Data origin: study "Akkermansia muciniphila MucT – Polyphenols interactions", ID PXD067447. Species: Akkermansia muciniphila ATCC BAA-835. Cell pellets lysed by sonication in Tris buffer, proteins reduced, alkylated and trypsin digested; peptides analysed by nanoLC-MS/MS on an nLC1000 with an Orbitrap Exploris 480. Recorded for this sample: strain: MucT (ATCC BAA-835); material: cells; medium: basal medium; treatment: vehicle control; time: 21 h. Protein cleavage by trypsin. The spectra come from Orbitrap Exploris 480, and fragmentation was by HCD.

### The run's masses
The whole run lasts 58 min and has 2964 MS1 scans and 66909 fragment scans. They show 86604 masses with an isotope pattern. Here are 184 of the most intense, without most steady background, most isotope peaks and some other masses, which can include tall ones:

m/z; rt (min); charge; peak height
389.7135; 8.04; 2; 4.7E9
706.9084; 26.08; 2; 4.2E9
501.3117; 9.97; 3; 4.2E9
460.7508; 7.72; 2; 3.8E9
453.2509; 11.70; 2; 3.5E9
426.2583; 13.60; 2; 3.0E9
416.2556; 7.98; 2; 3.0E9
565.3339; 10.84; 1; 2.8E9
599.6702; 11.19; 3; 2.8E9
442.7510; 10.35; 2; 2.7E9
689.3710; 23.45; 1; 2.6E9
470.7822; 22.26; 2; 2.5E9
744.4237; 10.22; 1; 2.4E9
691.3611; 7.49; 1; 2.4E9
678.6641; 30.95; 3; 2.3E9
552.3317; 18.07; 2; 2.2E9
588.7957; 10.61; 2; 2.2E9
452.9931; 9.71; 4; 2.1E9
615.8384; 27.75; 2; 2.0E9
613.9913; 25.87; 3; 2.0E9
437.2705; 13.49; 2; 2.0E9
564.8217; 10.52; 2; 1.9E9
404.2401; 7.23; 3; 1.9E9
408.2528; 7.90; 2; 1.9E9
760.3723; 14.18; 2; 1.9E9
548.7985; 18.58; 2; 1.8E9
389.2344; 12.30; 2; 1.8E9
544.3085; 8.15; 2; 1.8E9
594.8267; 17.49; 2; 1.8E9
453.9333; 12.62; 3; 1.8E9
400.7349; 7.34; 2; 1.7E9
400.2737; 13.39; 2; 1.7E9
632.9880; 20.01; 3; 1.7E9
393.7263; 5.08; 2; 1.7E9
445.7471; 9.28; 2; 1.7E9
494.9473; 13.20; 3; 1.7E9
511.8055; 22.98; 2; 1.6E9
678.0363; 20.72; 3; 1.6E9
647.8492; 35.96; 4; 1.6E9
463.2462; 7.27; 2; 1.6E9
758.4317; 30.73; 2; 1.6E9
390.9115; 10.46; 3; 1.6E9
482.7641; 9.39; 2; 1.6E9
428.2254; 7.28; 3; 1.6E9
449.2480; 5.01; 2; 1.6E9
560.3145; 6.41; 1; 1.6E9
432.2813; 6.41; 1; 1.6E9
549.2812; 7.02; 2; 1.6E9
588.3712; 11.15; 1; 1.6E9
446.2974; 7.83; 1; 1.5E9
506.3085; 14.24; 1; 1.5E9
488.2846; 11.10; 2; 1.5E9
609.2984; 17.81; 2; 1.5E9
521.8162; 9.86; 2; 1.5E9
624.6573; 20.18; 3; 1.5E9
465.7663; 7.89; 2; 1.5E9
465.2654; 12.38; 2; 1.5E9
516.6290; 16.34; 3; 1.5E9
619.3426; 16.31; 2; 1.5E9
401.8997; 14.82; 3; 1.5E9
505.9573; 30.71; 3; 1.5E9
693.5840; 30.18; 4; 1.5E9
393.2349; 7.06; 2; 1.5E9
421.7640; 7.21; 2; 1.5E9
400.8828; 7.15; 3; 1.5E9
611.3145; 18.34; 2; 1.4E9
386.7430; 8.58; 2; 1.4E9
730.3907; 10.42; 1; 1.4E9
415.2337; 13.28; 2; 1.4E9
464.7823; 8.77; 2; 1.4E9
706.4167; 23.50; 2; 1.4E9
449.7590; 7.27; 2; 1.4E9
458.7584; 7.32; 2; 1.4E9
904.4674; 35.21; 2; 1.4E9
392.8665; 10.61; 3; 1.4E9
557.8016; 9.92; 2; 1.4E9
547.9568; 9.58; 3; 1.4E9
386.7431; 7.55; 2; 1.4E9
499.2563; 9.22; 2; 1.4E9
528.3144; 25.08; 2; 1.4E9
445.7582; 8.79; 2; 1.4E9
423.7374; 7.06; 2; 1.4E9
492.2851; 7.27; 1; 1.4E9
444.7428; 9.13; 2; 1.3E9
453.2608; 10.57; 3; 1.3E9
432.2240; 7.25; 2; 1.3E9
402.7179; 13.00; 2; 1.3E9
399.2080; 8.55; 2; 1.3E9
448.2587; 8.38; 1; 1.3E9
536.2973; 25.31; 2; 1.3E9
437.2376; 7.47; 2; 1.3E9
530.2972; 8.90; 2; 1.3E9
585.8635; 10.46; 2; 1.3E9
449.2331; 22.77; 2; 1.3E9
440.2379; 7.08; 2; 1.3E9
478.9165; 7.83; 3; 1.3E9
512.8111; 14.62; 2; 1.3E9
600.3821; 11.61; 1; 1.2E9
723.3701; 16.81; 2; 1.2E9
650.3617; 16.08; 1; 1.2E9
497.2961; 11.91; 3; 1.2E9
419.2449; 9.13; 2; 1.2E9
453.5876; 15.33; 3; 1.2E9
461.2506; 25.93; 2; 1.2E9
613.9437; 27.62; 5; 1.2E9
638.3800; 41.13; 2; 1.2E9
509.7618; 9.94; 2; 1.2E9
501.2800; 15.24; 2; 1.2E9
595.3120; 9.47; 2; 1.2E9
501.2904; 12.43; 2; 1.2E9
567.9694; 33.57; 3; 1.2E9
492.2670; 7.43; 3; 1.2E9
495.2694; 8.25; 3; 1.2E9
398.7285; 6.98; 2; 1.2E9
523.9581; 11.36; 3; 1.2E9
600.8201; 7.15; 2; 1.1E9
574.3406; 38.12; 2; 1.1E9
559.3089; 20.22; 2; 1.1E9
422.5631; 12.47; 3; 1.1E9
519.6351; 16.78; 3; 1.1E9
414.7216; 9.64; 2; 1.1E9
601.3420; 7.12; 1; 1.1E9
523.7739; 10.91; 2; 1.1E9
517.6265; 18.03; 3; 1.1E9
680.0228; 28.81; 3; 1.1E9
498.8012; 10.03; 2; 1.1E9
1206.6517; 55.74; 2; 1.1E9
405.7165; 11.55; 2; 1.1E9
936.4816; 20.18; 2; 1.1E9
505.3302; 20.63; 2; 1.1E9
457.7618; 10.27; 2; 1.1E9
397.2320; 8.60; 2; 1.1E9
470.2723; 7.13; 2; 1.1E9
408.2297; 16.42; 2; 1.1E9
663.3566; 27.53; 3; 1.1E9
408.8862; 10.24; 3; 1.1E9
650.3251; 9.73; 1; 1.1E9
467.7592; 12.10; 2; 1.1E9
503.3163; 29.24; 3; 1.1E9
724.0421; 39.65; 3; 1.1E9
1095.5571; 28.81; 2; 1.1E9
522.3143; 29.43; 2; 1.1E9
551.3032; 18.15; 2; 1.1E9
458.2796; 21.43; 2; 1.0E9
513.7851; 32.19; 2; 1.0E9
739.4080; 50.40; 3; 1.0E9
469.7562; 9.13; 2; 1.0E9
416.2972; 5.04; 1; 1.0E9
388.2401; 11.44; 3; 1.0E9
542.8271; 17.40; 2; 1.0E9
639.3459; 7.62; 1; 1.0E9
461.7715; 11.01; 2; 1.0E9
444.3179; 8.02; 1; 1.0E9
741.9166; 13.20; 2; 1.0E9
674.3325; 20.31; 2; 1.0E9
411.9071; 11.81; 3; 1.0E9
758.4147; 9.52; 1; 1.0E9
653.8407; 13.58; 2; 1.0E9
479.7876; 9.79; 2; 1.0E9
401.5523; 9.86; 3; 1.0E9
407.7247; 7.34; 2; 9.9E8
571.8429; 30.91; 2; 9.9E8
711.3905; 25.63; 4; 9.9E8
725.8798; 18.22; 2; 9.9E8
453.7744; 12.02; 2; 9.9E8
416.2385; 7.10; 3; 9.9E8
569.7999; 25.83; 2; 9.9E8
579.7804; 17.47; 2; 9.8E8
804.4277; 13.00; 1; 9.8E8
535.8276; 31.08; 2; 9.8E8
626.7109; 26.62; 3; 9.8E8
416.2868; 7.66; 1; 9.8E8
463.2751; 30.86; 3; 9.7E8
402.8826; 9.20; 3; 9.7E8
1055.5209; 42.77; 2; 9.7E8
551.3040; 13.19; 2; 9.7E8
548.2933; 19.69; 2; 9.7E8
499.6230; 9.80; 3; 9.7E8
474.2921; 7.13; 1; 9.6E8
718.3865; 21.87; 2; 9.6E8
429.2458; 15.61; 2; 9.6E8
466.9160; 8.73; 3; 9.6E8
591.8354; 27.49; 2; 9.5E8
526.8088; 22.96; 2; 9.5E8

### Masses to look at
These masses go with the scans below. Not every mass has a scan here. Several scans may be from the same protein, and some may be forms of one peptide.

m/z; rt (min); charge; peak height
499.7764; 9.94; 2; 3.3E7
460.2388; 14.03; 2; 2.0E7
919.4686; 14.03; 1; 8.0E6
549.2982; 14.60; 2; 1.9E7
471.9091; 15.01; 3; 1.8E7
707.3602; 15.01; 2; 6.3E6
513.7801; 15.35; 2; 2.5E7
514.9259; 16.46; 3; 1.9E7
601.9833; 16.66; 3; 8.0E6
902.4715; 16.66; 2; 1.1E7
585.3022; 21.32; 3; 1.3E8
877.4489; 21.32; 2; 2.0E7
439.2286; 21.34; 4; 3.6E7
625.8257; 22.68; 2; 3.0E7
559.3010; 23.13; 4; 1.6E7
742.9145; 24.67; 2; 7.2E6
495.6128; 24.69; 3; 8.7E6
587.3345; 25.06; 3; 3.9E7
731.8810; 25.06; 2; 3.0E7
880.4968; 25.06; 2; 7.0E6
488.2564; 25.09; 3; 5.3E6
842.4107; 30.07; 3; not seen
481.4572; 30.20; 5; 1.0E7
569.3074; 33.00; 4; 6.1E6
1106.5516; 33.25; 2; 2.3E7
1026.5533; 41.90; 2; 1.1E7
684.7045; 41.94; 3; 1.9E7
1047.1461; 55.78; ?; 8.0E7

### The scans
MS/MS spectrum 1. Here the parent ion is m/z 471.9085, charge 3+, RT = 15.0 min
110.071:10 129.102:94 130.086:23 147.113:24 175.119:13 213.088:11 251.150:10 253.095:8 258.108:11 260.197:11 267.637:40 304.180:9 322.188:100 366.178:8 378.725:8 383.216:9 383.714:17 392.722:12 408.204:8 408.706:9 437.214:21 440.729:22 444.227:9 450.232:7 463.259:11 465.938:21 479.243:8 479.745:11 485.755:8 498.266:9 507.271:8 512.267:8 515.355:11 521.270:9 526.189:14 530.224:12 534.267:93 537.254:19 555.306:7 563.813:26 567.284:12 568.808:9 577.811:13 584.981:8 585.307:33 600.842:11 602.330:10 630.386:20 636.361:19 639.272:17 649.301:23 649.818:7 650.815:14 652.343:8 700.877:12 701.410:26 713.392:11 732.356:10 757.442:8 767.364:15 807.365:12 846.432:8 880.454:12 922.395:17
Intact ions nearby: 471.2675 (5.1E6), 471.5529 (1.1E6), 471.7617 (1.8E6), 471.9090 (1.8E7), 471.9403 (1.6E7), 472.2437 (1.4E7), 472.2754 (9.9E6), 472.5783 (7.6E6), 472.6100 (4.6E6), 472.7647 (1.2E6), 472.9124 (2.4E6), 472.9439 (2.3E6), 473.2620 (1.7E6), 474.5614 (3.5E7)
Annotation: y1 +R 175.119, y2 +F 322.188, y3 +D 437.214, y4 +P 534.267, y4^2+ 267.637, y5 +D 649.301, y7 +SA 807.365, y8 +D 922.395, y9^2+ +H 530.224, y11^2+ +KL 650.815, b5^2+ 304.180, b7^2+ +SA 383.216, b8 +D 880.454, b8^2+ 440.729, int LHD 366.178, H immonium 110.071
Peptide: LKLHDSADPDFR (almost certain, 99%)
From: Alpha-2-macroglobulin domain protein (Amuc_1565, B2ULJ9)

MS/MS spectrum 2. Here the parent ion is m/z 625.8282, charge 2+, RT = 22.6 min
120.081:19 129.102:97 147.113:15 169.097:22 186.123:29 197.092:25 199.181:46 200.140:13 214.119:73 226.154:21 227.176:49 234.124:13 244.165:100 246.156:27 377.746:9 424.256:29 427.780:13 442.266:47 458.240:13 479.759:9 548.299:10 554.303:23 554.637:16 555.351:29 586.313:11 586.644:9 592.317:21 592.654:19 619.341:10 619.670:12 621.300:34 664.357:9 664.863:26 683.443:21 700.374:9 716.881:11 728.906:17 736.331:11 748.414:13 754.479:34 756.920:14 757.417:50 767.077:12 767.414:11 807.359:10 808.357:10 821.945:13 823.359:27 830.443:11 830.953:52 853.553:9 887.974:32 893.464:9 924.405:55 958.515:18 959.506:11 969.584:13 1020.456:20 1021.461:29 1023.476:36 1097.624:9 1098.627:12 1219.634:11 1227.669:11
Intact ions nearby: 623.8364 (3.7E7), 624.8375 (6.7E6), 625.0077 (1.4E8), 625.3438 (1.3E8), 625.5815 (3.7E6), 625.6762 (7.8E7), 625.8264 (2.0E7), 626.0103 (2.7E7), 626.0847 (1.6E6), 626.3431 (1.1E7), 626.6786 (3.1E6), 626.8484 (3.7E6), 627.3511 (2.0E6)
Annotation: y2 +AR 246.156, y4 +PD 458.240, y5 +Y 621.300, y6 +D 736.331, y7 +S 823.359, y8 +T 924.405, y9 +V 1023.476, b2 +LL 227.176, a2 199.181
Peptide: LLVTSDYPDAR picked at isotope +1 (almost certain, 99%)
From: Alpha-2-macroglobulin domain protein (Amuc_1565, B2ULJ9)

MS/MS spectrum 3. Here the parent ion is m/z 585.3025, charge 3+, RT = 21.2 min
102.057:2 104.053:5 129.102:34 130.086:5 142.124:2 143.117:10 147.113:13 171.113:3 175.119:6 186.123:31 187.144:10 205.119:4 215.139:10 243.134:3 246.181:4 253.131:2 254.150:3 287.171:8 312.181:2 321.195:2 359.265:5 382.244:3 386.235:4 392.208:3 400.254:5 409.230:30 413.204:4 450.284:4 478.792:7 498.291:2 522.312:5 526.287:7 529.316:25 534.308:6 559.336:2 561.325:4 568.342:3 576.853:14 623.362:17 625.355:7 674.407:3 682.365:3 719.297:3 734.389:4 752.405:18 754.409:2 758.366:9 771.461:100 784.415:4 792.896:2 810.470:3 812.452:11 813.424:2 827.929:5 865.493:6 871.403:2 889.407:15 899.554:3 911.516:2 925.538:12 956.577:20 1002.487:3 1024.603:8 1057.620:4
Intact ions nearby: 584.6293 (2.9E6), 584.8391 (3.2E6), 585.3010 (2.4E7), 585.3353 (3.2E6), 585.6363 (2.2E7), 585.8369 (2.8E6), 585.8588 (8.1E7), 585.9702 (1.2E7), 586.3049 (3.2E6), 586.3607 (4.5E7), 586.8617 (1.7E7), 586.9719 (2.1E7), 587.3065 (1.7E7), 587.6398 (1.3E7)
Annotation: y1 +R 175.119, y2 +H 312.181, y3 +P 409.230, y3^2+ 205.119, y4 +I 522.312, y5 +T 623.362, y6 +E 752.405, y7 +I 865.493, b2 +GI 171.113, b8 758.366, b9 +M 889.407, b10 +I 1002.487, y3-NH3 392.208, y6-H2O 734.389, b3-H2O 254.150, b9-H2O 871.403, a2 143.117, M immonium 104.053
Peptide: GITDKDGAMIETIPHR (almost certain, 99%)
From: Alpha-2-macroglobulin domain protein (Amuc_1565, B2ULJ9)
Another precursor seems to contribute: LTGKPLSDLVK/2 at m/z 585.86, with y1 147.113, b2 215.139, y2 246.181, y3 359.265, b4 400.254, y5 561.325, y6 674.407, y7 771.461, b8 812.452, y8 899.554, b9 925.538, y9 956.577, b10 1024.603, y10 1057.620

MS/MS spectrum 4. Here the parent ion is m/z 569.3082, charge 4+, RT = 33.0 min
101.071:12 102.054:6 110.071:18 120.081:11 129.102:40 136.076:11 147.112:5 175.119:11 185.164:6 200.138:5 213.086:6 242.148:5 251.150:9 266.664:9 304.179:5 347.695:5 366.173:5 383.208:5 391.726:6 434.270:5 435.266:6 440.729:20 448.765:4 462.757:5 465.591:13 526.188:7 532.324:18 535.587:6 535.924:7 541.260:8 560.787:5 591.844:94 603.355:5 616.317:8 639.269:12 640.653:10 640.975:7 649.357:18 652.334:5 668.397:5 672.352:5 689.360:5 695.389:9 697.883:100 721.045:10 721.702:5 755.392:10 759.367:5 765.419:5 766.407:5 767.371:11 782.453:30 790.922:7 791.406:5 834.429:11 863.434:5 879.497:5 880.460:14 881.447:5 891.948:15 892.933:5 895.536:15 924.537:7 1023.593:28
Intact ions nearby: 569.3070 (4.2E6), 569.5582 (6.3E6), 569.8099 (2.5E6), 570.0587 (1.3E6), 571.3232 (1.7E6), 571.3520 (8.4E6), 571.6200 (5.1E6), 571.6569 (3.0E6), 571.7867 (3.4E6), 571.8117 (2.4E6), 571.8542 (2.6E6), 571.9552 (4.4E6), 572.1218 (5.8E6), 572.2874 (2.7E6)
Relative to scan 1, this peptide measures about 860.50 Da heavier. Recurring here: that scan's b5^2+, b8, b8^2+ and y1. Moved by the same mass, divided by the ion's charge: scan 1's y4^2+ to 697.883 (y11^2+ here).
Annotation: y1 +R 175.119, y3 +LF 435.266, y4 +P 532.324, y4^2+ 266.664, y5 +A 603.355, y7 +LY 879.497, y9^2+ +FR 591.844, y10^2+ +D 649.357, y11^2+ +P 697.883, y11^3+ 465.591, y12^2+ +D 755.392, y13^2+ +A 790.922, y14^2+ +S 834.429, y15^2+ +D 891.948, y16^3+ +H 640.653, y18^3+ +KL 721.045, b5^2+ 304.179, b6^2+ +S 347.695, b7 +A 765.419, b8 +D 880.460, b8^2+ 440.729, b8-NH3 863.434, b12-H2O^2+ 689.360, int DP 213.086, int LH 251.150, H immonium 110.071, F immonium 120.081, Y immonium 136.076
Peptide: LKLHDSADPDFRLYAPLFR (almost certain, 99%)
From: Alpha-2-macroglobulin domain protein (Amuc_1565, B2ULJ9)

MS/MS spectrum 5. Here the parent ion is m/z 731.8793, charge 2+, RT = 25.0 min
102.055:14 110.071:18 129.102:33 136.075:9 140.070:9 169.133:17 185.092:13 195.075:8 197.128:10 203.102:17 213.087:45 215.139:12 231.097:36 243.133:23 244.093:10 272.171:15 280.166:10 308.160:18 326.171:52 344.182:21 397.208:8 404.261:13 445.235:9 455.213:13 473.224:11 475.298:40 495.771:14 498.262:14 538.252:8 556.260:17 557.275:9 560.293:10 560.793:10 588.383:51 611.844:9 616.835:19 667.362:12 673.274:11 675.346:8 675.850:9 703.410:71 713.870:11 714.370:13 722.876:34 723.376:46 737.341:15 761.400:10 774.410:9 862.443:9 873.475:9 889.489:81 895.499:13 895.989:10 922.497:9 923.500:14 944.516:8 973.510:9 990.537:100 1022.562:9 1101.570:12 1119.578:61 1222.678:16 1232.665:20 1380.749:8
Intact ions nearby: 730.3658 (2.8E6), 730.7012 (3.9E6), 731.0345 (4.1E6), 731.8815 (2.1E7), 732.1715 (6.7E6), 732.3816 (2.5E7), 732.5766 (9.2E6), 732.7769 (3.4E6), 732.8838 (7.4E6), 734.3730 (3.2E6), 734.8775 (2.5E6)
Annotation: y3 +TRK 404.261, y4 +A 475.298, y5 +I 588.383, y6 +D 703.410, y7 +W 889.489, y8 +T 990.537, y8^2+ 495.771, y9 +E 1119.578, y9^2+ 560.293, y10 +L 1232.665, y10^2+ 616.835, y11^2+ +T 667.362, b2 +ET 231.097, b3 +L 344.182, b4 +E 473.224, y1-H2O 129.102, y8-NH3 973.510, y9-H2O 1101.570, b2-H2O 213.087, b3-H2O 326.171, b4-H2O 455.213, b5-H2O 556.260, a1 102.055, a2 203.102, precursor-H2O^2+ 722.876, int TL-H2O 197.128, int TL 215.139, int LE 243.133, y9^2+ isotope 560.793, precursor-H2O^2+ isotope 723.376
Peptide: ETLETWDIATRK (almost certain, 99%)
From: Alpha-2-macroglobulin domain protein (Amuc_1565, B2ULJ9)

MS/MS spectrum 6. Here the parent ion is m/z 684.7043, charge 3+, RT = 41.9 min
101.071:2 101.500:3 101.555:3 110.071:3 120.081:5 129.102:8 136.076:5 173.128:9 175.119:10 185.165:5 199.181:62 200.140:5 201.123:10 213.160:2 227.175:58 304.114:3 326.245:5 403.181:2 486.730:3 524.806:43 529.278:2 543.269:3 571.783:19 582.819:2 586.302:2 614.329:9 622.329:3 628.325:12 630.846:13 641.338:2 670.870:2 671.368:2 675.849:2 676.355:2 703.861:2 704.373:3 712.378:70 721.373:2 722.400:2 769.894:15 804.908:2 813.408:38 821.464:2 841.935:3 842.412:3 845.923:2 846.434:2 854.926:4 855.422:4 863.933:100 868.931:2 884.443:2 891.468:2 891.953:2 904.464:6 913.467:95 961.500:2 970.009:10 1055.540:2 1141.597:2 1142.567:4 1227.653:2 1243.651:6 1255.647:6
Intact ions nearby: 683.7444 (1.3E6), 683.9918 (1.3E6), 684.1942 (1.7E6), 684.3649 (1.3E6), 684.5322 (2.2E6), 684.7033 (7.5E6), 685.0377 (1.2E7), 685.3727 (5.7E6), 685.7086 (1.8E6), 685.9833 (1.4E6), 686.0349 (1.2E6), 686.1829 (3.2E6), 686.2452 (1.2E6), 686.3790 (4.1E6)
Annotation: y1 +R 175.119, y5 722.400, y6 +V 821.464, y8^2+ +AR 524.806, y10^2+ +PD 630.846, y11^2+ +Y 712.378, y12^2+ +D 769.894, y13^2+ +S 813.408, y14^2+ +T 863.933, y15^2+ +V 913.467, y16^2+ +L 970.009, b2 +LL 227.175, b3 +V 326.245, y10-NH3 1243.651, y10-NH3^2+ 622.329, y11-NH3^2+ 703.861, y14-H2O^2+ 854.926, y14-NH3^2+ 855.422, y15-H2O^2+ 904.464, y16-NH3^2+ 961.500, a2 199.181, int VT-CO 173.128, int LV-CO 185.165, int VT 201.123, int LV 213.160, int TSD 304.114, int VTSD 403.181, F immonium 120.081, Y immonium 136.076
Peptide: LLVTSDYPDARVWTFLR (almost certain, 99%)
From: Alpha-2-macroglobulin domain protein (Amuc_1565, B2ULJ9)

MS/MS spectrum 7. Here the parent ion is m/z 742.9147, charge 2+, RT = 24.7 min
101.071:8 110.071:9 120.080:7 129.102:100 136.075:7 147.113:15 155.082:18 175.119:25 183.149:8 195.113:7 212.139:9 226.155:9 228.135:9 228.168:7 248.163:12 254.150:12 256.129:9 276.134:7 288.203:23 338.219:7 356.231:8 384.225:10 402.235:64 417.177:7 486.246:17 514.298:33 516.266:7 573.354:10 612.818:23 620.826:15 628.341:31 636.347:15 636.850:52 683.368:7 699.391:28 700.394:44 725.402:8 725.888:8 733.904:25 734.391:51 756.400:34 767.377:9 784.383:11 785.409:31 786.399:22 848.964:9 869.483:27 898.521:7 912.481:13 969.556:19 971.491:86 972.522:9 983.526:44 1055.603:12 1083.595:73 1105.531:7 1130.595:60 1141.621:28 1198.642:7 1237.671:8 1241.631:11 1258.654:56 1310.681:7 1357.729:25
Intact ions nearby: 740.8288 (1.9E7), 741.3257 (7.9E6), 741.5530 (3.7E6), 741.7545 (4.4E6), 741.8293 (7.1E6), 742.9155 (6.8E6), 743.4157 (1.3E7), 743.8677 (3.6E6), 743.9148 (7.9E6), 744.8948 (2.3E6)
Annotation: y1 +K 147.113, y2 +T 248.163, y4 +PG 402.235, y7 +IAN 700.394, y9 +PD 912.481, b5 573.354, b8 +PDI 898.521, b9 +A 969.556, b10 +N 1083.595, b12 +PG 1237.671, y4-H2O 384.225, y7-NH3 683.368, y11-NH3 1198.642, a2 129.102, a10 1055.603, precursor-H2O^2+ 733.904, precursor-NH3^2+ 734.391, int PGT 256.129, F immonium 120.080
Peptide: GVLFRPDIANPGTK (almost certain, 99%)
From: Alpha-2-macroglobulin domain protein (Amuc_1565, B2ULJ9)

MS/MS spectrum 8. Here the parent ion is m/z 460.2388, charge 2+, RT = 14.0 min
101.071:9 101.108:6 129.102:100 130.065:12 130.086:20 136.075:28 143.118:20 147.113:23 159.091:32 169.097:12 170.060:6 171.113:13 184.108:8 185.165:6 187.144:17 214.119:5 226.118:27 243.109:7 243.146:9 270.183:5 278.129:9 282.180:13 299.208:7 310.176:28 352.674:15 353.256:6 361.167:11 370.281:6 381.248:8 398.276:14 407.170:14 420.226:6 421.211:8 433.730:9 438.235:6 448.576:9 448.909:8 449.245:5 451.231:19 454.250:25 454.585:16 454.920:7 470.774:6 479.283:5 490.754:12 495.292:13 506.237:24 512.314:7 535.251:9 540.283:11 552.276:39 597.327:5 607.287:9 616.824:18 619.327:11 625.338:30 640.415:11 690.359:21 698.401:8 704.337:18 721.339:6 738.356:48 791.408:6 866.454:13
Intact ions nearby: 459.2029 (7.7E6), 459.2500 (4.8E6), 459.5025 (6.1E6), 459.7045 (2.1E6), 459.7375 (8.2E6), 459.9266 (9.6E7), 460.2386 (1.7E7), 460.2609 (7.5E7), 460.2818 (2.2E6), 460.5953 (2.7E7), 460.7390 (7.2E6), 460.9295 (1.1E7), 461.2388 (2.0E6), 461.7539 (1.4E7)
Annotation: y2 +CR 278.129, y3 +E 407.170, y4 +V 506.237, y5 +L 619.327, y6 +A 690.359, y7 +T 791.408, b5-H2O 495.292, a1 101.071, precursor-H2O^2+ 451.231
Peptide: QTALVECR (highly likely, 90%)
From: Alpha-2-macroglobulin domain protein (Amuc_1565, B2ULJ9)
Another precursor seems to contribute: KGLVNKWNQYK/3 at m/z 459.93, with y1 147.113, b3 299.208, y2 310.176, b4 398.276, y3 438.235, y4 552.276, b6 640.415, y5 738.356, y6 866.454

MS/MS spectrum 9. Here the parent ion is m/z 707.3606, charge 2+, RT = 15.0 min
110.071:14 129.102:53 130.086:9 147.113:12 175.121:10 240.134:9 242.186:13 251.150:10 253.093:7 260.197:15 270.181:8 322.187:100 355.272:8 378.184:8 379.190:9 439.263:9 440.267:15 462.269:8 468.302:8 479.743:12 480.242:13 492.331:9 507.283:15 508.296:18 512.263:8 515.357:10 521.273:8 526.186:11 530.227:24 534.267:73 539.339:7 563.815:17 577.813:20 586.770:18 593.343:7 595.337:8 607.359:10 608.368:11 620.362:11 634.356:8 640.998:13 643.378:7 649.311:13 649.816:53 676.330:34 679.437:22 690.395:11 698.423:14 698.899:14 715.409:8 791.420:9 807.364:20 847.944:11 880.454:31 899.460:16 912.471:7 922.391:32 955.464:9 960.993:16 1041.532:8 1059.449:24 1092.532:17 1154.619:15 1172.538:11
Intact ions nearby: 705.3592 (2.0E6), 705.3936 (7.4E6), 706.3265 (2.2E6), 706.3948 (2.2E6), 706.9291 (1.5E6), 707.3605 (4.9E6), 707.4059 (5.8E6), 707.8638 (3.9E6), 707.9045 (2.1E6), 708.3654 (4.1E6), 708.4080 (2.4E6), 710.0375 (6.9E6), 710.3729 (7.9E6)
The same neutral mass as scan 1, at another charge and at about the same time. Recurring here: that scan's b8, y1, y2, y4, y7, y8 and y9^2+.
Annotation: y1 +R 175.121, y2 +F 322.187, y4 +PD 534.267, y7 +SAD 807.364, y8 +D 922.391, y9 +H 1059.449, y9^2+ 530.227, y10 +L 1172.538, y10^2+ 586.770, b2 +LK 242.186, b3 +L 355.272, b4 +H 492.331, b5 +D 607.359, b8 +SAD 880.454, b10 +PD 1092.532, int LH 251.150, int HD 253.093, H immonium 110.071
Peptide: LKLHDSADPDFR (almost certain, 99%)
From: Alpha-2-macroglobulin domain protein (Amuc_1565, B2ULJ9)
Another precursor seems to contribute: EGRIEKADAALLK/2 at m/z 707.41, with y1 147.113, y2 260.197, y5 515.357, b8 899.460, b10 1041.532, b11 1154.619

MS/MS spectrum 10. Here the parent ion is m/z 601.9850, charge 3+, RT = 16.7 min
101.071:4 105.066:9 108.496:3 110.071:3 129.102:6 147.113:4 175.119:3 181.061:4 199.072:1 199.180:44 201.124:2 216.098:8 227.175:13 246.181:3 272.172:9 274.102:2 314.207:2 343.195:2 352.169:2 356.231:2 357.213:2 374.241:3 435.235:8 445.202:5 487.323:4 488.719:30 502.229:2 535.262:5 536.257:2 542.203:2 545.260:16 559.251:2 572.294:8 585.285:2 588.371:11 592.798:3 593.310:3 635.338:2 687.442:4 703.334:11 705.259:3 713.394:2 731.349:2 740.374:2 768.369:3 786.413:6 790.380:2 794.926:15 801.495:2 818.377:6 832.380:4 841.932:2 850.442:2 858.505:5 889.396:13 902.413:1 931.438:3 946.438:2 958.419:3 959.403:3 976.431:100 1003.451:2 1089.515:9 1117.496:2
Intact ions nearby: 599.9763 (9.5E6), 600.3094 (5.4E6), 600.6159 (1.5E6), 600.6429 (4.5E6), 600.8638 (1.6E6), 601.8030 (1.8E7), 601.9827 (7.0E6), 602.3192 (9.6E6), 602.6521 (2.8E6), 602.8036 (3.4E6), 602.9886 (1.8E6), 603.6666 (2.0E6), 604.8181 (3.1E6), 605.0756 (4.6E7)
Annotation: y1 +K 147.113, y2 +V 246.181, y3 +Q 374.241, y4 +I 487.323, y5 +T 588.371, y6 +V 687.442, y8 +GN 858.505, y12^2+ 635.338, y13^2+ +R 713.394, y14^2+ +Y 794.926, b2 +SQ 216.098, b4 +YR 535.262, b7 +PGE 818.377, b8 +Q 946.438, b9 +G 1003.451, b9^2+ 502.229, b10 +N 1117.496, b10^2+ 559.251, y1-H2O 129.102, y3-H2O 356.231, y3-NH3 357.213, y14-NH3^2+ 786.413, y15-NH3^2+ 850.442, b2-NH3 199.072, a7 790.380, int TIQ 343.195, Q immonium 101.071
Peptide: SQYRPGEQGNVTIQVK (almost certain, 99%)
From: Alpha-2-macroglobulin domain protein (Amuc_1565, B2ULJ9)
Another precursor seems to contribute: IISGEMHYPR/2 at m/z 601.80, with y1 175.119, b2 227.175, y2 272.172, b3 314.207, y3 435.235, y4 572.294, y5 703.334, b7 768.369, y6 832.380, y7 889.396, b8 931.438, y8 976.431, y9 1089.515

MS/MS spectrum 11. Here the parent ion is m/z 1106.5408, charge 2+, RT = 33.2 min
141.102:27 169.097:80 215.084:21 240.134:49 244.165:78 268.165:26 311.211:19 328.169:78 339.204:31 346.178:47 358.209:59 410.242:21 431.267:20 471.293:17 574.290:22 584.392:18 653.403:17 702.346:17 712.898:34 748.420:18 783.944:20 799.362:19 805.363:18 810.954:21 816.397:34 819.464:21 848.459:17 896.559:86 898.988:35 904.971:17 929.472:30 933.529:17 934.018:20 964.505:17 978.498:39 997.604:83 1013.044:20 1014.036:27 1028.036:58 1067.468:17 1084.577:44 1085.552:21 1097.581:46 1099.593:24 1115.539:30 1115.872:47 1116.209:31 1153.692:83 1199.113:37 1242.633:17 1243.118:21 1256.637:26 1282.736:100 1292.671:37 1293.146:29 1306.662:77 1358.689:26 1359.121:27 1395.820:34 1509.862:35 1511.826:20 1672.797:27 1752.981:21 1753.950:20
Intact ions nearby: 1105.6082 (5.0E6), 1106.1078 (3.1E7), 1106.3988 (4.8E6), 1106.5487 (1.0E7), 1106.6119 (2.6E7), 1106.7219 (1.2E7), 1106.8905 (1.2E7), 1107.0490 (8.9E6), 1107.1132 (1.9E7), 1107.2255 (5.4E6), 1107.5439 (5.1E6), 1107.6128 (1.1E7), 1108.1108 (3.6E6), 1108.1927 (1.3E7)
Annotation: y11 1067.468, b4 358.209, b13 1292.671, b3-NH3 240.134
Peptide: AKGTVNGFAEAVFDSGADAAASR (about even, 60%)
From: Alpha-2-macroglobulin domain protein (Amuc_1565, B2ULJ9), if the peptide is right
Another precursor seems to contribute: MTLIDQNIEGVTPSKLINPK/2 at m/z 1106.11, with y2 244.165, b3 346.178, y4 471.293, b5 574.290, b6 702.346, b7 816.397, y8 896.559, b8 929.472, y9 997.604, b10 1115.539, y11 1153.692, y12 1282.736, y13 1395.820, y14 1509.862

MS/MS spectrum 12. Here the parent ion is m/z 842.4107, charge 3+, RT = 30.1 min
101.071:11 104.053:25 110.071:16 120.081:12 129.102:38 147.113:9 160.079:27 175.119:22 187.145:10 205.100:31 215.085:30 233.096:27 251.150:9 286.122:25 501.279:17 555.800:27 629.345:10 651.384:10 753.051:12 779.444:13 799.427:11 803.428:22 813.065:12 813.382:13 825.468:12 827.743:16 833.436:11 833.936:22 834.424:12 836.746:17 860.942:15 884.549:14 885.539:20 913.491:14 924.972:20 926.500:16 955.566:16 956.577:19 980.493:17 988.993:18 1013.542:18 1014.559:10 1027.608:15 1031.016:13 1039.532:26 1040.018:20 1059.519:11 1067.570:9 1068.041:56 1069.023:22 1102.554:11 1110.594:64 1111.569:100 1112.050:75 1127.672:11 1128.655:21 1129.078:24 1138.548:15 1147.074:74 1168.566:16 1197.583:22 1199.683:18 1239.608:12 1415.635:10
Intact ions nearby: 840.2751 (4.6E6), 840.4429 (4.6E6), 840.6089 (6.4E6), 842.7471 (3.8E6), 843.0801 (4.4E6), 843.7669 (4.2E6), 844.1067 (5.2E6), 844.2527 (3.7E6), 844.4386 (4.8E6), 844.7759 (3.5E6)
Annotation: y1 +R 175.119, y5 651.384, y6 +Q 779.444, y8 +SF 1013.542, y9 +P 1110.594, y9^2+ 555.800, y14^2+ 803.428, y15^2+ +D 860.942, y16^2+ +Q 924.972, y17^2+ +Q 988.993, y18^2+ +T 1039.532, y19^2+ +G 1068.041, y21^2+ +AS 1147.074, y22^2+ +T 1197.583, b2 +MT 233.096, b14 1415.635, y17-NH3^2+ 980.493, y18-NH3^2+ 1031.016, y19-NH3^2+ 1059.519, y20-H2O^2+ 1102.554, y21-NH3^2+ 1138.548, b2-H2O 215.085, b3-H2O 286.122, a2 205.100, Q immonium 101.071, M immonium 104.053, F immonium 120.081
Peptide: MTASGTQQDRGPGQPSFQSLLYR (almost certain, 99%)
From: Alpha-2-macroglobulin domain protein (Amuc_1565, B2ULJ9)

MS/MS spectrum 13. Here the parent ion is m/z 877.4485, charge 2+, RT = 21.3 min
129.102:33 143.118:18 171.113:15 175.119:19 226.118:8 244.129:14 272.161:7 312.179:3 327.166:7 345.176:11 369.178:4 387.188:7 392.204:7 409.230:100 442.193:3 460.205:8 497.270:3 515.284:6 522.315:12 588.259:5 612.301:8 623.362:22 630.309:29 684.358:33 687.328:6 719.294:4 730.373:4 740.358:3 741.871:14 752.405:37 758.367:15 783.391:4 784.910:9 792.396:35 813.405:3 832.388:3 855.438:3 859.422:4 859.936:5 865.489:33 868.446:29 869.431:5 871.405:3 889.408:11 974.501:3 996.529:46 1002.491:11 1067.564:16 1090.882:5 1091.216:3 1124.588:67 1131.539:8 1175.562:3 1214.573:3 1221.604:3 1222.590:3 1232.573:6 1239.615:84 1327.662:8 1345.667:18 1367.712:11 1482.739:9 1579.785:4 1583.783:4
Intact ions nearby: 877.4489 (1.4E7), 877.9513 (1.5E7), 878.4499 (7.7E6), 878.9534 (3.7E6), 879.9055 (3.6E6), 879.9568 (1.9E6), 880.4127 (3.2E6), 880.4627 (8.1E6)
Same neutral mass as scan 3, at another charge and at about the same time. Recurring here: scan 3's b10, y1, y2, y3, y4, y5, y6 and y7.
Annotation: y1 +R 175.119, y2 +H 312.179, y3 +P 409.230, y4 +I 522.315, y5 +T 623.362, y6 +E 752.405, y7 +I 865.489, y8 +M 996.529, y9 +A 1067.564, y10 +G 1124.588, y11 +D 1239.615, y12 +K 1367.712, y12^2+ 684.358, y13 +D 1482.739, y13^2+ 741.871, y14 +T 1583.783, y14^2+ 792.396, b2 +GI 171.113, b3 +T 272.161, b4 +D 387.188, b5 +K 515.284, b6 +D 630.309, b7 +G 687.328, b8 +A 758.367, b9 +M 889.408, b10 +I 1002.491, b11 +E 1131.539, b12 +T 1232.573, b13 +I 1345.667, b15 +PH 1579.785, y3-NH3 392.204, y11-H2O 1221.604, y11-NH3 1222.590, y14-H2O^2+ 783.391, b4-H2O 369.178, b5-H2O 497.270, b6-H2O 612.301, b8-H2O 740.358, b9-H2O 871.405, b12-H2O 1214.573, b13-H2O 1327.662, a2 143.118, a8 730.373, a10 974.501, precursor-H2O^2+ 868.446, int DK 244.129, int TDK-H2O 327.166, int TDK 345.176, int TDKD 460.205
Peptide: GITDKDGAMIETIPHR (almost certain, 99%)
From: Alpha-2-macroglobulin domain protein (Amuc_1565, B2ULJ9)

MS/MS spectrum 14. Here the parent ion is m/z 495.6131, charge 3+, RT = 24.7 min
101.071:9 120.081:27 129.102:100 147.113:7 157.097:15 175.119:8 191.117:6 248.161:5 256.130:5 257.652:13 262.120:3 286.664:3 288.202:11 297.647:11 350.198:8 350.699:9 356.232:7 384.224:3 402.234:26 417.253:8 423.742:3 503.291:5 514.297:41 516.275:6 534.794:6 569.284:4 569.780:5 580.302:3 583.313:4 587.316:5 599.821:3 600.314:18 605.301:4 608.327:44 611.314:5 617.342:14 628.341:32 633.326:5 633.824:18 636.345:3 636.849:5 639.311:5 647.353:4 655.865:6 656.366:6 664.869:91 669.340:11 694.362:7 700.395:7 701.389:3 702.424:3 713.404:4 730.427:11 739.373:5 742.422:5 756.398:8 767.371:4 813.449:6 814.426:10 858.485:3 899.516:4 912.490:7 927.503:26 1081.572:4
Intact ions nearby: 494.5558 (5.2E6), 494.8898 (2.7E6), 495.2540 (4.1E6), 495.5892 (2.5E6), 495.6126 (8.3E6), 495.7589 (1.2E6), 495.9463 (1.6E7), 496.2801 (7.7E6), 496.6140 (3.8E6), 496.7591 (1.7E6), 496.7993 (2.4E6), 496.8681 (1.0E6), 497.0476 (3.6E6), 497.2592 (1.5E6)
The same neutral mass as scan 7, in a different charge state and at about the same time. Recurring here: scan 7's y1, y2, y4, y7 and y9.
Annotation: y1 +K 147.113, y2 +T 248.161, y4 +PG 402.234, y5 +N 516.275, y6 +A 587.316, y7 +I 700.395, y7^2+ 350.699, y9 +PD 912.490, y10^2+ +R 534.794, y11^2+ +F 608.327, y12^2+ +L 664.869, b2 +GV 157.097, b4 +LF 417.253, y4-H2O 384.224, y11-NH3^2+ 599.821, y12-H2O^2+ 655.865, y12-NH3^2+ 656.366, a2 129.102, int PGT 256.130, F immonium 120.081
Peptide: GVLFRPDIANPGTK (almost certain, 99%)
From: Alpha-2-macroglobulin domain protein (Amuc_1565, B2ULJ9)

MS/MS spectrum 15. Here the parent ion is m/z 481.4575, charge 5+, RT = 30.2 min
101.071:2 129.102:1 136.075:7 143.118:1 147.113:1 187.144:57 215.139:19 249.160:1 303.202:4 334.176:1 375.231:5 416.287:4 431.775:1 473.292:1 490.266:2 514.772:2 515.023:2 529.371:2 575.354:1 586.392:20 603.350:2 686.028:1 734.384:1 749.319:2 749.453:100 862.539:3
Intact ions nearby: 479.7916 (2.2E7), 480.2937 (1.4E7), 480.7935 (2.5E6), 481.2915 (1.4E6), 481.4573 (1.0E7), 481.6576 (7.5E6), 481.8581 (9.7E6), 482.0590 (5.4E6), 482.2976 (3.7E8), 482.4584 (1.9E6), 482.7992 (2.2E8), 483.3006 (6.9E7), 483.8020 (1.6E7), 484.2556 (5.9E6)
Annotation: y6 734.384, y16^3+ 686.028, a2 249.160, Y immonium 136.075
Peptide: LYAPLFRMEEYKKPEFSVR (about even, 60%)
From: Alpha-2-macroglobulin domain protein (Amuc_1565, B2ULJ9), if the peptide is right
Another precursor seems to contribute: TLYGIIGVK/2 at m/z 482.30, with y1 147.113, b2 215.139, y3 303.202, y4 416.287, y5 529.371, y6 586.392, y7 749.453, y8 862.539

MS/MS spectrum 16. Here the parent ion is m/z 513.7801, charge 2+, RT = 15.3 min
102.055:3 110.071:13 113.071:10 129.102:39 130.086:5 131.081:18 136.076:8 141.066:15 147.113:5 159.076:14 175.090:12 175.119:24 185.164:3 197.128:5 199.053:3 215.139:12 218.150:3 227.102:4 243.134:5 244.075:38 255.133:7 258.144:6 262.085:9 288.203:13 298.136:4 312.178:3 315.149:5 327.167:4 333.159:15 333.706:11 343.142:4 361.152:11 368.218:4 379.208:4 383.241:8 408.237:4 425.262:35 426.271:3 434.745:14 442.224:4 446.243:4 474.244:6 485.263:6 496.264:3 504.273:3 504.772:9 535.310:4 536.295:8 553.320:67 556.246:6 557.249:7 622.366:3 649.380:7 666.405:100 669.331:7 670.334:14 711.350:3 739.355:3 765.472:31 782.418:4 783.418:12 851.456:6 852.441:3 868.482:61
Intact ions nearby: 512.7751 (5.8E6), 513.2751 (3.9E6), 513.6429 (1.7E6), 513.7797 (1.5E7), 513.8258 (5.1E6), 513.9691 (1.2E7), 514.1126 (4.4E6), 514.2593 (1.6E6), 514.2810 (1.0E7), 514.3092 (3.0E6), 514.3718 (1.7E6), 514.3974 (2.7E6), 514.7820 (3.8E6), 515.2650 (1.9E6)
Annotation: y1 +R 175.119, y2 +I 288.203, y3 +H 425.262, y4 +Q 553.320, y5 +L 666.405, y5^2+ 333.706, y6 +V 765.472, y6^2+ 383.241, y7 +C 868.482, y7^2+ 434.745, y8^2+ +T 485.263, b2 +GT 159.076, b3 +C 262.085, b4 +V 361.152, b7 +LQH 739.355, b8 +I 852.441, y3-NH3 408.237, y4-H2O 535.310, y4-NH3 536.295, y5-NH3 649.380, y7-NH3 851.456, b2-H2O 141.066, b3-H2O 244.075, b4-H2O 343.142, a2 131.081, a4 333.159, precursor-H2O^2+ 504.772, int LQH 379.208, H immonium 110.071
Peptide: GTCVLQHIR (almost certain, 99%)
From: Alpha-2-macroglobulin domain protein (Amuc_1565, B2ULJ9)

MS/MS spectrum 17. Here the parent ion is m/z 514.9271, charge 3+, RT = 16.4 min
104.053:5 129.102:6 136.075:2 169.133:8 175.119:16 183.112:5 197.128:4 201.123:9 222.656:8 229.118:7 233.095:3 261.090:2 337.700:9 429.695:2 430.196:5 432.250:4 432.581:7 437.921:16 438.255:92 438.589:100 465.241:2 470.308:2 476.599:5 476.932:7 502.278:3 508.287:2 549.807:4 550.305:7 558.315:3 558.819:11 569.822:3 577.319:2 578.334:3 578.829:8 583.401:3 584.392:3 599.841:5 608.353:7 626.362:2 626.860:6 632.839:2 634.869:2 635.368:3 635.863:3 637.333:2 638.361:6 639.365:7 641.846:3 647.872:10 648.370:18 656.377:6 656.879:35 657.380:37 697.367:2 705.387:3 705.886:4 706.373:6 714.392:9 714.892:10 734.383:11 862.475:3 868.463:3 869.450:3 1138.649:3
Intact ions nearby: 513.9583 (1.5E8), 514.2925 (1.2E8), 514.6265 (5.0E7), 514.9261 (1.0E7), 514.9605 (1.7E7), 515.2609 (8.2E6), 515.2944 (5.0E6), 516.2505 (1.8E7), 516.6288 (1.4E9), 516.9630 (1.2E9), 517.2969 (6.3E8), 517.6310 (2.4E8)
Annotation: y1 +R 175.119, y4 +FSV 508.287, y5 +E 637.333, y6 +P 734.383, y7 +K 862.475, y9^2+ +YK 577.319, y10^2+ +E 641.846, y11^2+ +E 706.373, b2 +ME 261.090, y10-H2O^2+ 632.839, y11-H2O^2+ 697.367, a2 233.095, M immonium 104.053, Y immonium 136.075
Peptide: MEEYKKPEFSVR (highly likely, 90%)
From: Alpha-2-macroglobulin domain protein (Amuc_1565, B2ULJ9)

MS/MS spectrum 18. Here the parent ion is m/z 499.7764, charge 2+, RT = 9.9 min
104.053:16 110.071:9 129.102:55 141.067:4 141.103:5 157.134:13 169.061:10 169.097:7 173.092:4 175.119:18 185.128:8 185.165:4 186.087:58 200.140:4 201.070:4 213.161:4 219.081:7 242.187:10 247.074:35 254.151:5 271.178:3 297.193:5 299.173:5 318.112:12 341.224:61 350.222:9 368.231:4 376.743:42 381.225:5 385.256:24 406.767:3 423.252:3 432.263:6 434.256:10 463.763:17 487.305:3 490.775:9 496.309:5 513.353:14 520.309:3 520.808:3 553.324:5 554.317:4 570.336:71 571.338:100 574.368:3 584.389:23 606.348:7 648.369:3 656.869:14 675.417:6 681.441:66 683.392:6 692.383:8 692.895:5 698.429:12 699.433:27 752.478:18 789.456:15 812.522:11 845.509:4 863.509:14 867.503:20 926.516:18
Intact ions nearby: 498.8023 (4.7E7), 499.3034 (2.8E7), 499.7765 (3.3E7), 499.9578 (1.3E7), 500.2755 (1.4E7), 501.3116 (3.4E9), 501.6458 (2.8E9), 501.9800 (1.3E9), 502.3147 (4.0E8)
Annotation: y1 +R 175.119, y3 +PI 385.256, y4 +K 513.353, y5 +A 584.389, y6 +P 681.441, y6^2+ 341.224, y7 +A 752.478, y7^2+ 376.743, y8 +D 867.503, y8^2+ 434.256, b2 +MD 247.074, b3 +A 318.112, y2-NH3 271.178, y3-NH3 368.231, a2 219.081, precursor-H2O^2+ 490.775, int PAK 297.193, M immonium 104.053
Peptide: MDAPAKPIR (almost certain, 99%)
From: Alpha-2-macroglobulin domain protein (Amuc_1565, B2ULJ9)
Another precursor seems to contribute: LATATIHNTTAVKR/3 at m/z 499.62, with b2 185.128, y5 574.368, y6 675.417, y7 789.456, y8 926.516

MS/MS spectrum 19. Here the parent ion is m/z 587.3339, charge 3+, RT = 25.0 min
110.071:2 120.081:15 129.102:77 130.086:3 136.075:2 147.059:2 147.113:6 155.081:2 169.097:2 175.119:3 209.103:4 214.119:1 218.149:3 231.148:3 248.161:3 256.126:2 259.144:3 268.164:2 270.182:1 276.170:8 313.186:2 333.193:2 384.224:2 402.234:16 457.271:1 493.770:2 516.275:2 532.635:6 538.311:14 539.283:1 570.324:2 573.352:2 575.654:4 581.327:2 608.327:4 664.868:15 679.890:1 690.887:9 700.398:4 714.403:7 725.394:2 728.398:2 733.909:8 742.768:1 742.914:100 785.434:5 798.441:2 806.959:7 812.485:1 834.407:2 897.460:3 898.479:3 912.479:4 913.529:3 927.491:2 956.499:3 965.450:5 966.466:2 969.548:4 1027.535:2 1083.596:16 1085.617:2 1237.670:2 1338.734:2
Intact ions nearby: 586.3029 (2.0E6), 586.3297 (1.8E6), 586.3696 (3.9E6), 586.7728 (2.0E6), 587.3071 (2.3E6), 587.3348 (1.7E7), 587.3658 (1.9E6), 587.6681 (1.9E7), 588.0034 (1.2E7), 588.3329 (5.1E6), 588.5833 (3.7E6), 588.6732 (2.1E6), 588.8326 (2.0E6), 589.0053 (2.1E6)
Against scan 14, the neutral mass is about 275.16 Da heavier. Recurring here: that scan's y1, y2, y4, y5, y7, y9, y11^2+ and y12^2+.
Annotation: y1 +K 147.113, y2 +T 248.161, y4 +PG 402.234, y5 +N 516.275, y7 +IA 700.398, y9 +PD 912.479, y11^2+ +FR 608.327, y12^2+ +L 664.868, y13^2+ +V 714.403, y14^2+ +G 742.914, y15^2+ +K 806.959, y15^3+ 538.311, b2 +FK 276.170, b3 +G 333.193, y1-H2O 129.102, y1-NH3 130.086, y4-H2O 384.224, y14-H2O^2+ 733.909, b2-NH3 259.144, b15-H2O^2+ 798.441, precursor-H2O^3+ 581.327, int PG 155.081, int PGT 256.126, int GVL 270.182, F immonium 120.081
Peptide: FKGVLFRPDIANPGTK (almost certain, 99%)
From: Alpha-2-macroglobulin domain protein (Amuc_1565, B2ULJ9)

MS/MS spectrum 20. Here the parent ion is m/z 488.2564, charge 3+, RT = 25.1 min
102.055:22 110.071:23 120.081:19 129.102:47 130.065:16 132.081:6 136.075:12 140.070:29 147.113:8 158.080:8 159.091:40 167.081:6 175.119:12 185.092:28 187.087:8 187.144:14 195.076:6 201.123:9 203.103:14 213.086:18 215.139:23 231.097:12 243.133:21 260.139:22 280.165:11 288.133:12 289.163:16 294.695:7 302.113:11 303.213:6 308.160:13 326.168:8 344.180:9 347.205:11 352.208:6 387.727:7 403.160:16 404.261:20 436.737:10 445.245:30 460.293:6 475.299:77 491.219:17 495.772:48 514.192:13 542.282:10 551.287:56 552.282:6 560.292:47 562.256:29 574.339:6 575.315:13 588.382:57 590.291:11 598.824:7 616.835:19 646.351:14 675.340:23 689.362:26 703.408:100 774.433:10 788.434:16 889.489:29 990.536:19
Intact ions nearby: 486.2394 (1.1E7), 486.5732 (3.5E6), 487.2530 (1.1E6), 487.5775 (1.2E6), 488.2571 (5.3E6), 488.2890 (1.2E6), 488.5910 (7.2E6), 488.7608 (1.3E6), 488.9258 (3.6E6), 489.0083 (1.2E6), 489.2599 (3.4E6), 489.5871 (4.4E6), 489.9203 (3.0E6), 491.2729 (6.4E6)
The same neutral mass as scan 5, in a different charge state and at about the same time. Recurring here: scan 5's y4, y5, y6, y7, y8, y8^2+, y9^2+ and y10^2+.
Annotation: y1 +K 147.113, y2 +R 303.213, y3 +T 404.261, y4 +A 475.299, y5 +I 588.382, y5^2+ 294.695, y6 +D 703.408, y6^2+ 352.208, y7 +W 889.489, y7^2+ 445.245, y8 +T 990.536, y8^2+ 495.772, y9^2+ +E 560.292, y10^2+ +L 616.835, b2 +ET 231.097, b3 +L 344.180, y1-H2O 129.102, y7-NH3^2+ 436.737, y9-H2O^2+ 551.287, b2-H2O 213.086, b3-H2O 326.168, a1 102.055, a2 203.103, int TL-CO 187.144, int TL 215.139, int LE 243.133, int TW-CO 260.139, int TW 288.133, int WD 302.113, int TWD 403.160, W immonium 159.091
Peptide: ETLETWDIATRK (almost certain, 99%)
From: Alpha-2-macroglobulin domain protein (Amuc_1565, B2ULJ9)

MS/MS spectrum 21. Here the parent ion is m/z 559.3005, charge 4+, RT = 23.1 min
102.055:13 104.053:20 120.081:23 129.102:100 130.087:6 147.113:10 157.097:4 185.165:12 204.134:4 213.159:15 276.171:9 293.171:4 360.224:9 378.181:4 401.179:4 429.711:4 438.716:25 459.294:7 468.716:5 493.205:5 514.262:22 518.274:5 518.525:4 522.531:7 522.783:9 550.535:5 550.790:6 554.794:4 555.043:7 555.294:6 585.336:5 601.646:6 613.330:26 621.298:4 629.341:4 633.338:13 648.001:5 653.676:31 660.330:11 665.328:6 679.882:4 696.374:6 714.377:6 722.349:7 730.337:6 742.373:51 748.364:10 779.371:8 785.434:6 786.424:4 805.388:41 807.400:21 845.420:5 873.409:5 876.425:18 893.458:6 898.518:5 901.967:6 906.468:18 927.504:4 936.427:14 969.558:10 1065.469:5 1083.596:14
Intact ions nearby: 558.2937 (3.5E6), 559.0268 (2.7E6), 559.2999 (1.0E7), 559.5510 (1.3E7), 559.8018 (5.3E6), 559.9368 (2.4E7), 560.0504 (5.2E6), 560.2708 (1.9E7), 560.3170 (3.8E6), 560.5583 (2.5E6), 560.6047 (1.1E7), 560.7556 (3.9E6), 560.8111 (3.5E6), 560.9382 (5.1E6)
Against scan 19, this peptide measures about 474.19 Da heavier. Shared peaks include scan 19's b2 and y1. Shifted by that mass, divided by the ion's charge: that scan's y2 to 722.349 (y7 here), y4 to 876.425 (y9 here), y11^2+ to 845.420 (y16^2+ here), y12^2+ to 901.967 (y17^2+ here), y15^3+ to 696.374 (y20^3+ here).
Annotation: y1 +K 147.113, y2 +G 204.134, y4 +CA 378.181, y5 +D 493.205, y6 +K 621.298, y7 +T 722.349, y8 +G 779.371, y9 +P 876.425, y9^2+ 438.716, y16^2+ 845.420, y17^2+ +L 901.967, y17^3+ 601.646, y19^3+ +GV 653.676, y20^3+ +K 696.374, y20^4+ 522.531, b2 +FK 276.171, b12^2+ 679.882, y1-H2O 129.102, y1-NH3 130.087, y9-H2O^2+ 429.711, y17-NH3^2+ 893.458, precursor-H2O^4+ 554.794, precursor-NH3^4+ 555.043, F immonium 120.081, y20^4+ isotope 522.783, precursor-NH3^4+ isotope 555.294
Peptide: FKGVLFRPDIANPGTKDCAGK (almost certain, 99%)
From: Alpha-2-macroglobulin domain protein (Amuc_1565, B2ULJ9)
Another precursor seems to contribute: VLVFAQGDAAK/2 at m/z 559.82, with b2 213.159, b4 459.294, y7 660.330, y8 807.400, y9 906.468

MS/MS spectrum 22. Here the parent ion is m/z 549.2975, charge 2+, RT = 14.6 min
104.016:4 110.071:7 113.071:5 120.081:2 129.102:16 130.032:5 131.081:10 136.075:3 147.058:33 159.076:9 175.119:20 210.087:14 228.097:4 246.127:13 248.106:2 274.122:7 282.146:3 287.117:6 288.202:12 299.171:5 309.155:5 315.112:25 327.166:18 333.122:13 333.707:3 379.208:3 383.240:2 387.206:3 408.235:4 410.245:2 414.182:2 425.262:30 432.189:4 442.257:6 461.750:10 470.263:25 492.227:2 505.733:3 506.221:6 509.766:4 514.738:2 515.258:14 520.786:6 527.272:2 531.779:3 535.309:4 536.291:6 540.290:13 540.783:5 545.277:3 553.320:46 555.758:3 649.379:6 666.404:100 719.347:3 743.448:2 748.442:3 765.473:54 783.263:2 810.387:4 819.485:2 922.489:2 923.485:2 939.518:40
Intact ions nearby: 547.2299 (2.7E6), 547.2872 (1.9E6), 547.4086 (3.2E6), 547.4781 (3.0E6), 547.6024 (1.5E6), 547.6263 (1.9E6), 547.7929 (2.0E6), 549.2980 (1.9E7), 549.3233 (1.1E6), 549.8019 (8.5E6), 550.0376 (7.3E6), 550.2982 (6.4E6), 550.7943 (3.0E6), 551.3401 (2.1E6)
Against scan 16, this peptide measures about 71.03 Da heavier. Shared peaks include that scan's y1, y2, y3, y4, y5, y5^2+, y6 and y6^2+. Shifted by that mass, divided by the ion's charge: that scan's b3 to 333.122, b4 to 432.189, b7 to 810.387, y7 to 939.518, y7^2+ to 470.263.
Annotation: y1 +R 175.119, y2 +I 288.202, y3 +H 425.262, y4 +Q 553.320, y5 +L 666.404, y5^2+ 333.707, y6 +V 765.473, y6^2+ 383.240, y7 +C(pam) 939.518, y7^2+ 470.263, y8^2+ +T 520.786, b2 +GT 159.076, b3 +C(pam) 333.122, b4 +V 432.189, b5 +L 545.277, b7 +QH 810.387, y3-NH3 408.235, y4-H2O 535.309, y4-NH3 536.291, y5-NH3 649.379, y6-NH3 748.442, y7-NH3 922.489, y7-NH3^2+ 461.750, b3-H2O 315.112, b4-H2O 414.182, a2 131.081, precursor-H2O^2+ 540.290, precursor-NH3^2+ 540.783, int C(pam)V-CO 246.127, int C(pam)V 274.122, int LQH 379.208, int C(pam)VL 387.206, H immonium 110.071, y7-NH3 isotope 923.485
Peptide: GTC(pam)VLQHIR (highly likely, 90%)
From: Alpha-2-macroglobulin domain protein (Amuc_1565, B2ULJ9)

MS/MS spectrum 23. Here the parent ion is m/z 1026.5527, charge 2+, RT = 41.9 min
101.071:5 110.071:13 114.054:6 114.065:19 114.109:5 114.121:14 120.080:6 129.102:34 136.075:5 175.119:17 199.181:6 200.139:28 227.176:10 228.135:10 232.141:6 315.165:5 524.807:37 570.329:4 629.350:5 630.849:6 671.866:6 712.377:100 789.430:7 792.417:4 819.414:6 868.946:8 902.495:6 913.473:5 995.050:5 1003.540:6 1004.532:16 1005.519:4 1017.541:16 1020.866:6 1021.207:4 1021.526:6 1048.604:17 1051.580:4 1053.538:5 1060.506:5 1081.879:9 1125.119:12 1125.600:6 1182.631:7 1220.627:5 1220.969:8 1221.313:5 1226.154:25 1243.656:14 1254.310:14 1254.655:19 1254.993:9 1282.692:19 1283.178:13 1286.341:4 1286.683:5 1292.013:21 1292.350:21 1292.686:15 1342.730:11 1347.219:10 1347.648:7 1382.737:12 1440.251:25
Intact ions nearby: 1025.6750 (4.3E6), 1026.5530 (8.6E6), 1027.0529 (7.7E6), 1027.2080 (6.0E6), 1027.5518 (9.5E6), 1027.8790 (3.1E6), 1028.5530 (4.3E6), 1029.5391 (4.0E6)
The same neutral mass as scan 6, at another charge and at about the same time. Recurring here: that scan's b2, y1, y8^2+, y10^2+, y11^2+ and y15^2+.
Annotation: y1 +R 175.119, y8 1048.604, y8^2+ 524.807, y10^2+ +PD 630.849, y11^2+ +Y 712.377, y15^2+ 913.473, b2 +LL 227.176, b6 629.350, b7 +Y 792.417, y10-NH3 1243.656, a2 199.181, precursor-H2O^2+ 1017.541, F immonium 120.080, Y immonium 136.075
Peptide: LLVTSDYPDARVWTFLR (highly likely, 90%)
From: Alpha-2-macroglobulin domain protein (Amuc_1565, B2ULJ9)

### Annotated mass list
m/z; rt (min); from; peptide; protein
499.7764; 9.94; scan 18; MDAPAKPIR; Alpha-2-macroglobulin domain protein (B2ULJ9)
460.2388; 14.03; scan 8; QTALVECR; Alpha-2-macroglobulin domain protein (B2ULJ9)
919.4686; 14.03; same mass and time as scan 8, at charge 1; QTALVECR; Alpha-2-macroglobulin domain protein (B2ULJ9)
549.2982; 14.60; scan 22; GTC(pam)VLQHIR; Alpha-2-macroglobulin domain protein (B2ULJ9)
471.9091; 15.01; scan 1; LKLHDSADPDFR; Alpha-2-macroglobulin domain protein (B2ULJ9)
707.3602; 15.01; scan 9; LKLHDSADPDFR; Alpha-2-macroglobulin domain protein (B2ULJ9)
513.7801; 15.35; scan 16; GTCVLQHIR; Alpha-2-macroglobulin domain protein (B2ULJ9)
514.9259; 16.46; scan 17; MEEYKKPEFSVR; Alpha-2-macroglobulin domain protein (B2ULJ9)
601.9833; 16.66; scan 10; SQYRPGEQGNVTIQVK; Alpha-2-macroglobulin domain protein (B2ULJ9)
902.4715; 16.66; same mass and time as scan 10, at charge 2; SQYRPGEQGNVTIQVK; Alpha-2-macroglobulin domain protein (B2ULJ9)
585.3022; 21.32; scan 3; GITDKDGAMIETIPHR; Alpha-2-macroglobulin domain protein (B2ULJ9)
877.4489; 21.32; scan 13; GITDKDGAMIETIPHR; Alpha-2-macroglobulin domain protein (B2ULJ9)
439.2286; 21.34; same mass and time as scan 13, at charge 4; GITDKDGAMIETIPHR; Alpha-2-macroglobulin domain protein (B2ULJ9)
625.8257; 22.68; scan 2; LLVTSDYPDAR picked at isotope +1; Alpha-2-macroglobulin domain protein (B2ULJ9)
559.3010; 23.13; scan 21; FKGVLFRPDIANPGTKDCAGK; Alpha-2-macroglobulin domain protein (B2ULJ9)
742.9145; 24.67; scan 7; GVLFRPDIANPGTK; Alpha-2-macroglobulin domain protein (B2ULJ9)
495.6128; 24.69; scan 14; GVLFRPDIANPGTK; Alpha-2-macroglobulin domain protein (B2ULJ9)
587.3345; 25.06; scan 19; FKGVLFRPDIANPGTK; Alpha-2-macroglobulin domain protein (B2ULJ9)
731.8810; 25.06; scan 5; ETLETWDIATRK; Alpha-2-macroglobulin domain protein (B2ULJ9)
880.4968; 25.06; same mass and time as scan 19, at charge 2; FKGVLFRPDIANPGTK; Alpha-2-macroglobulin domain protein (B2ULJ9)
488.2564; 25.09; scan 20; ETLETWDIATRK; Alpha-2-macroglobulin domain protein (B2ULJ9)
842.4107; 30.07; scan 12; MTASGTQQDRGPGQPSFQSLLYR; Alpha-2-macroglobulin domain protein (B2ULJ9)
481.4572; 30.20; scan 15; LYAPLFRMEEYKKPEFSVR (uncertain); Alpha-2-macroglobulin domain protein (B2ULJ9), if the peptide is right
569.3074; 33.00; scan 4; LKLHDSADPDFRLYAPLFR; Alpha-2-macroglobulin domain protein (B2ULJ9)
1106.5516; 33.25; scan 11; AKGTVNGFAEAVFDSGADAAASR (uncertain); Alpha-2-macroglobulin domain protein (B2ULJ9), if the peptide is right
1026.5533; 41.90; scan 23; LLVTSDYPDARVWTFLR; Alpha-2-macroglobulin domain protein (B2ULJ9)
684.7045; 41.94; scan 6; LLVTSDYPDARVWTFLR; Alpha-2-macroglobulin domain protein (B2ULJ9)
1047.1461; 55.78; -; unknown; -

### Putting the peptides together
- Scans 1, 2, 3, 4, 5, 6, 7, 8, 9, 10, 12, 13, 14, 16, 17, 18, 19, 20, 21, 22 and 23: 15 peptides of Alpha-2-macroglobulin domain protein (Amuc_1565, B2ULJ9). These scans cover residues 623-638, 704-724, 772-811, 973-981, 987-998, 1067-1083, 1099-1106, 1152-1167 and 1218-1240 of its 2125 residues. Scans 11 and 15 may belong here too.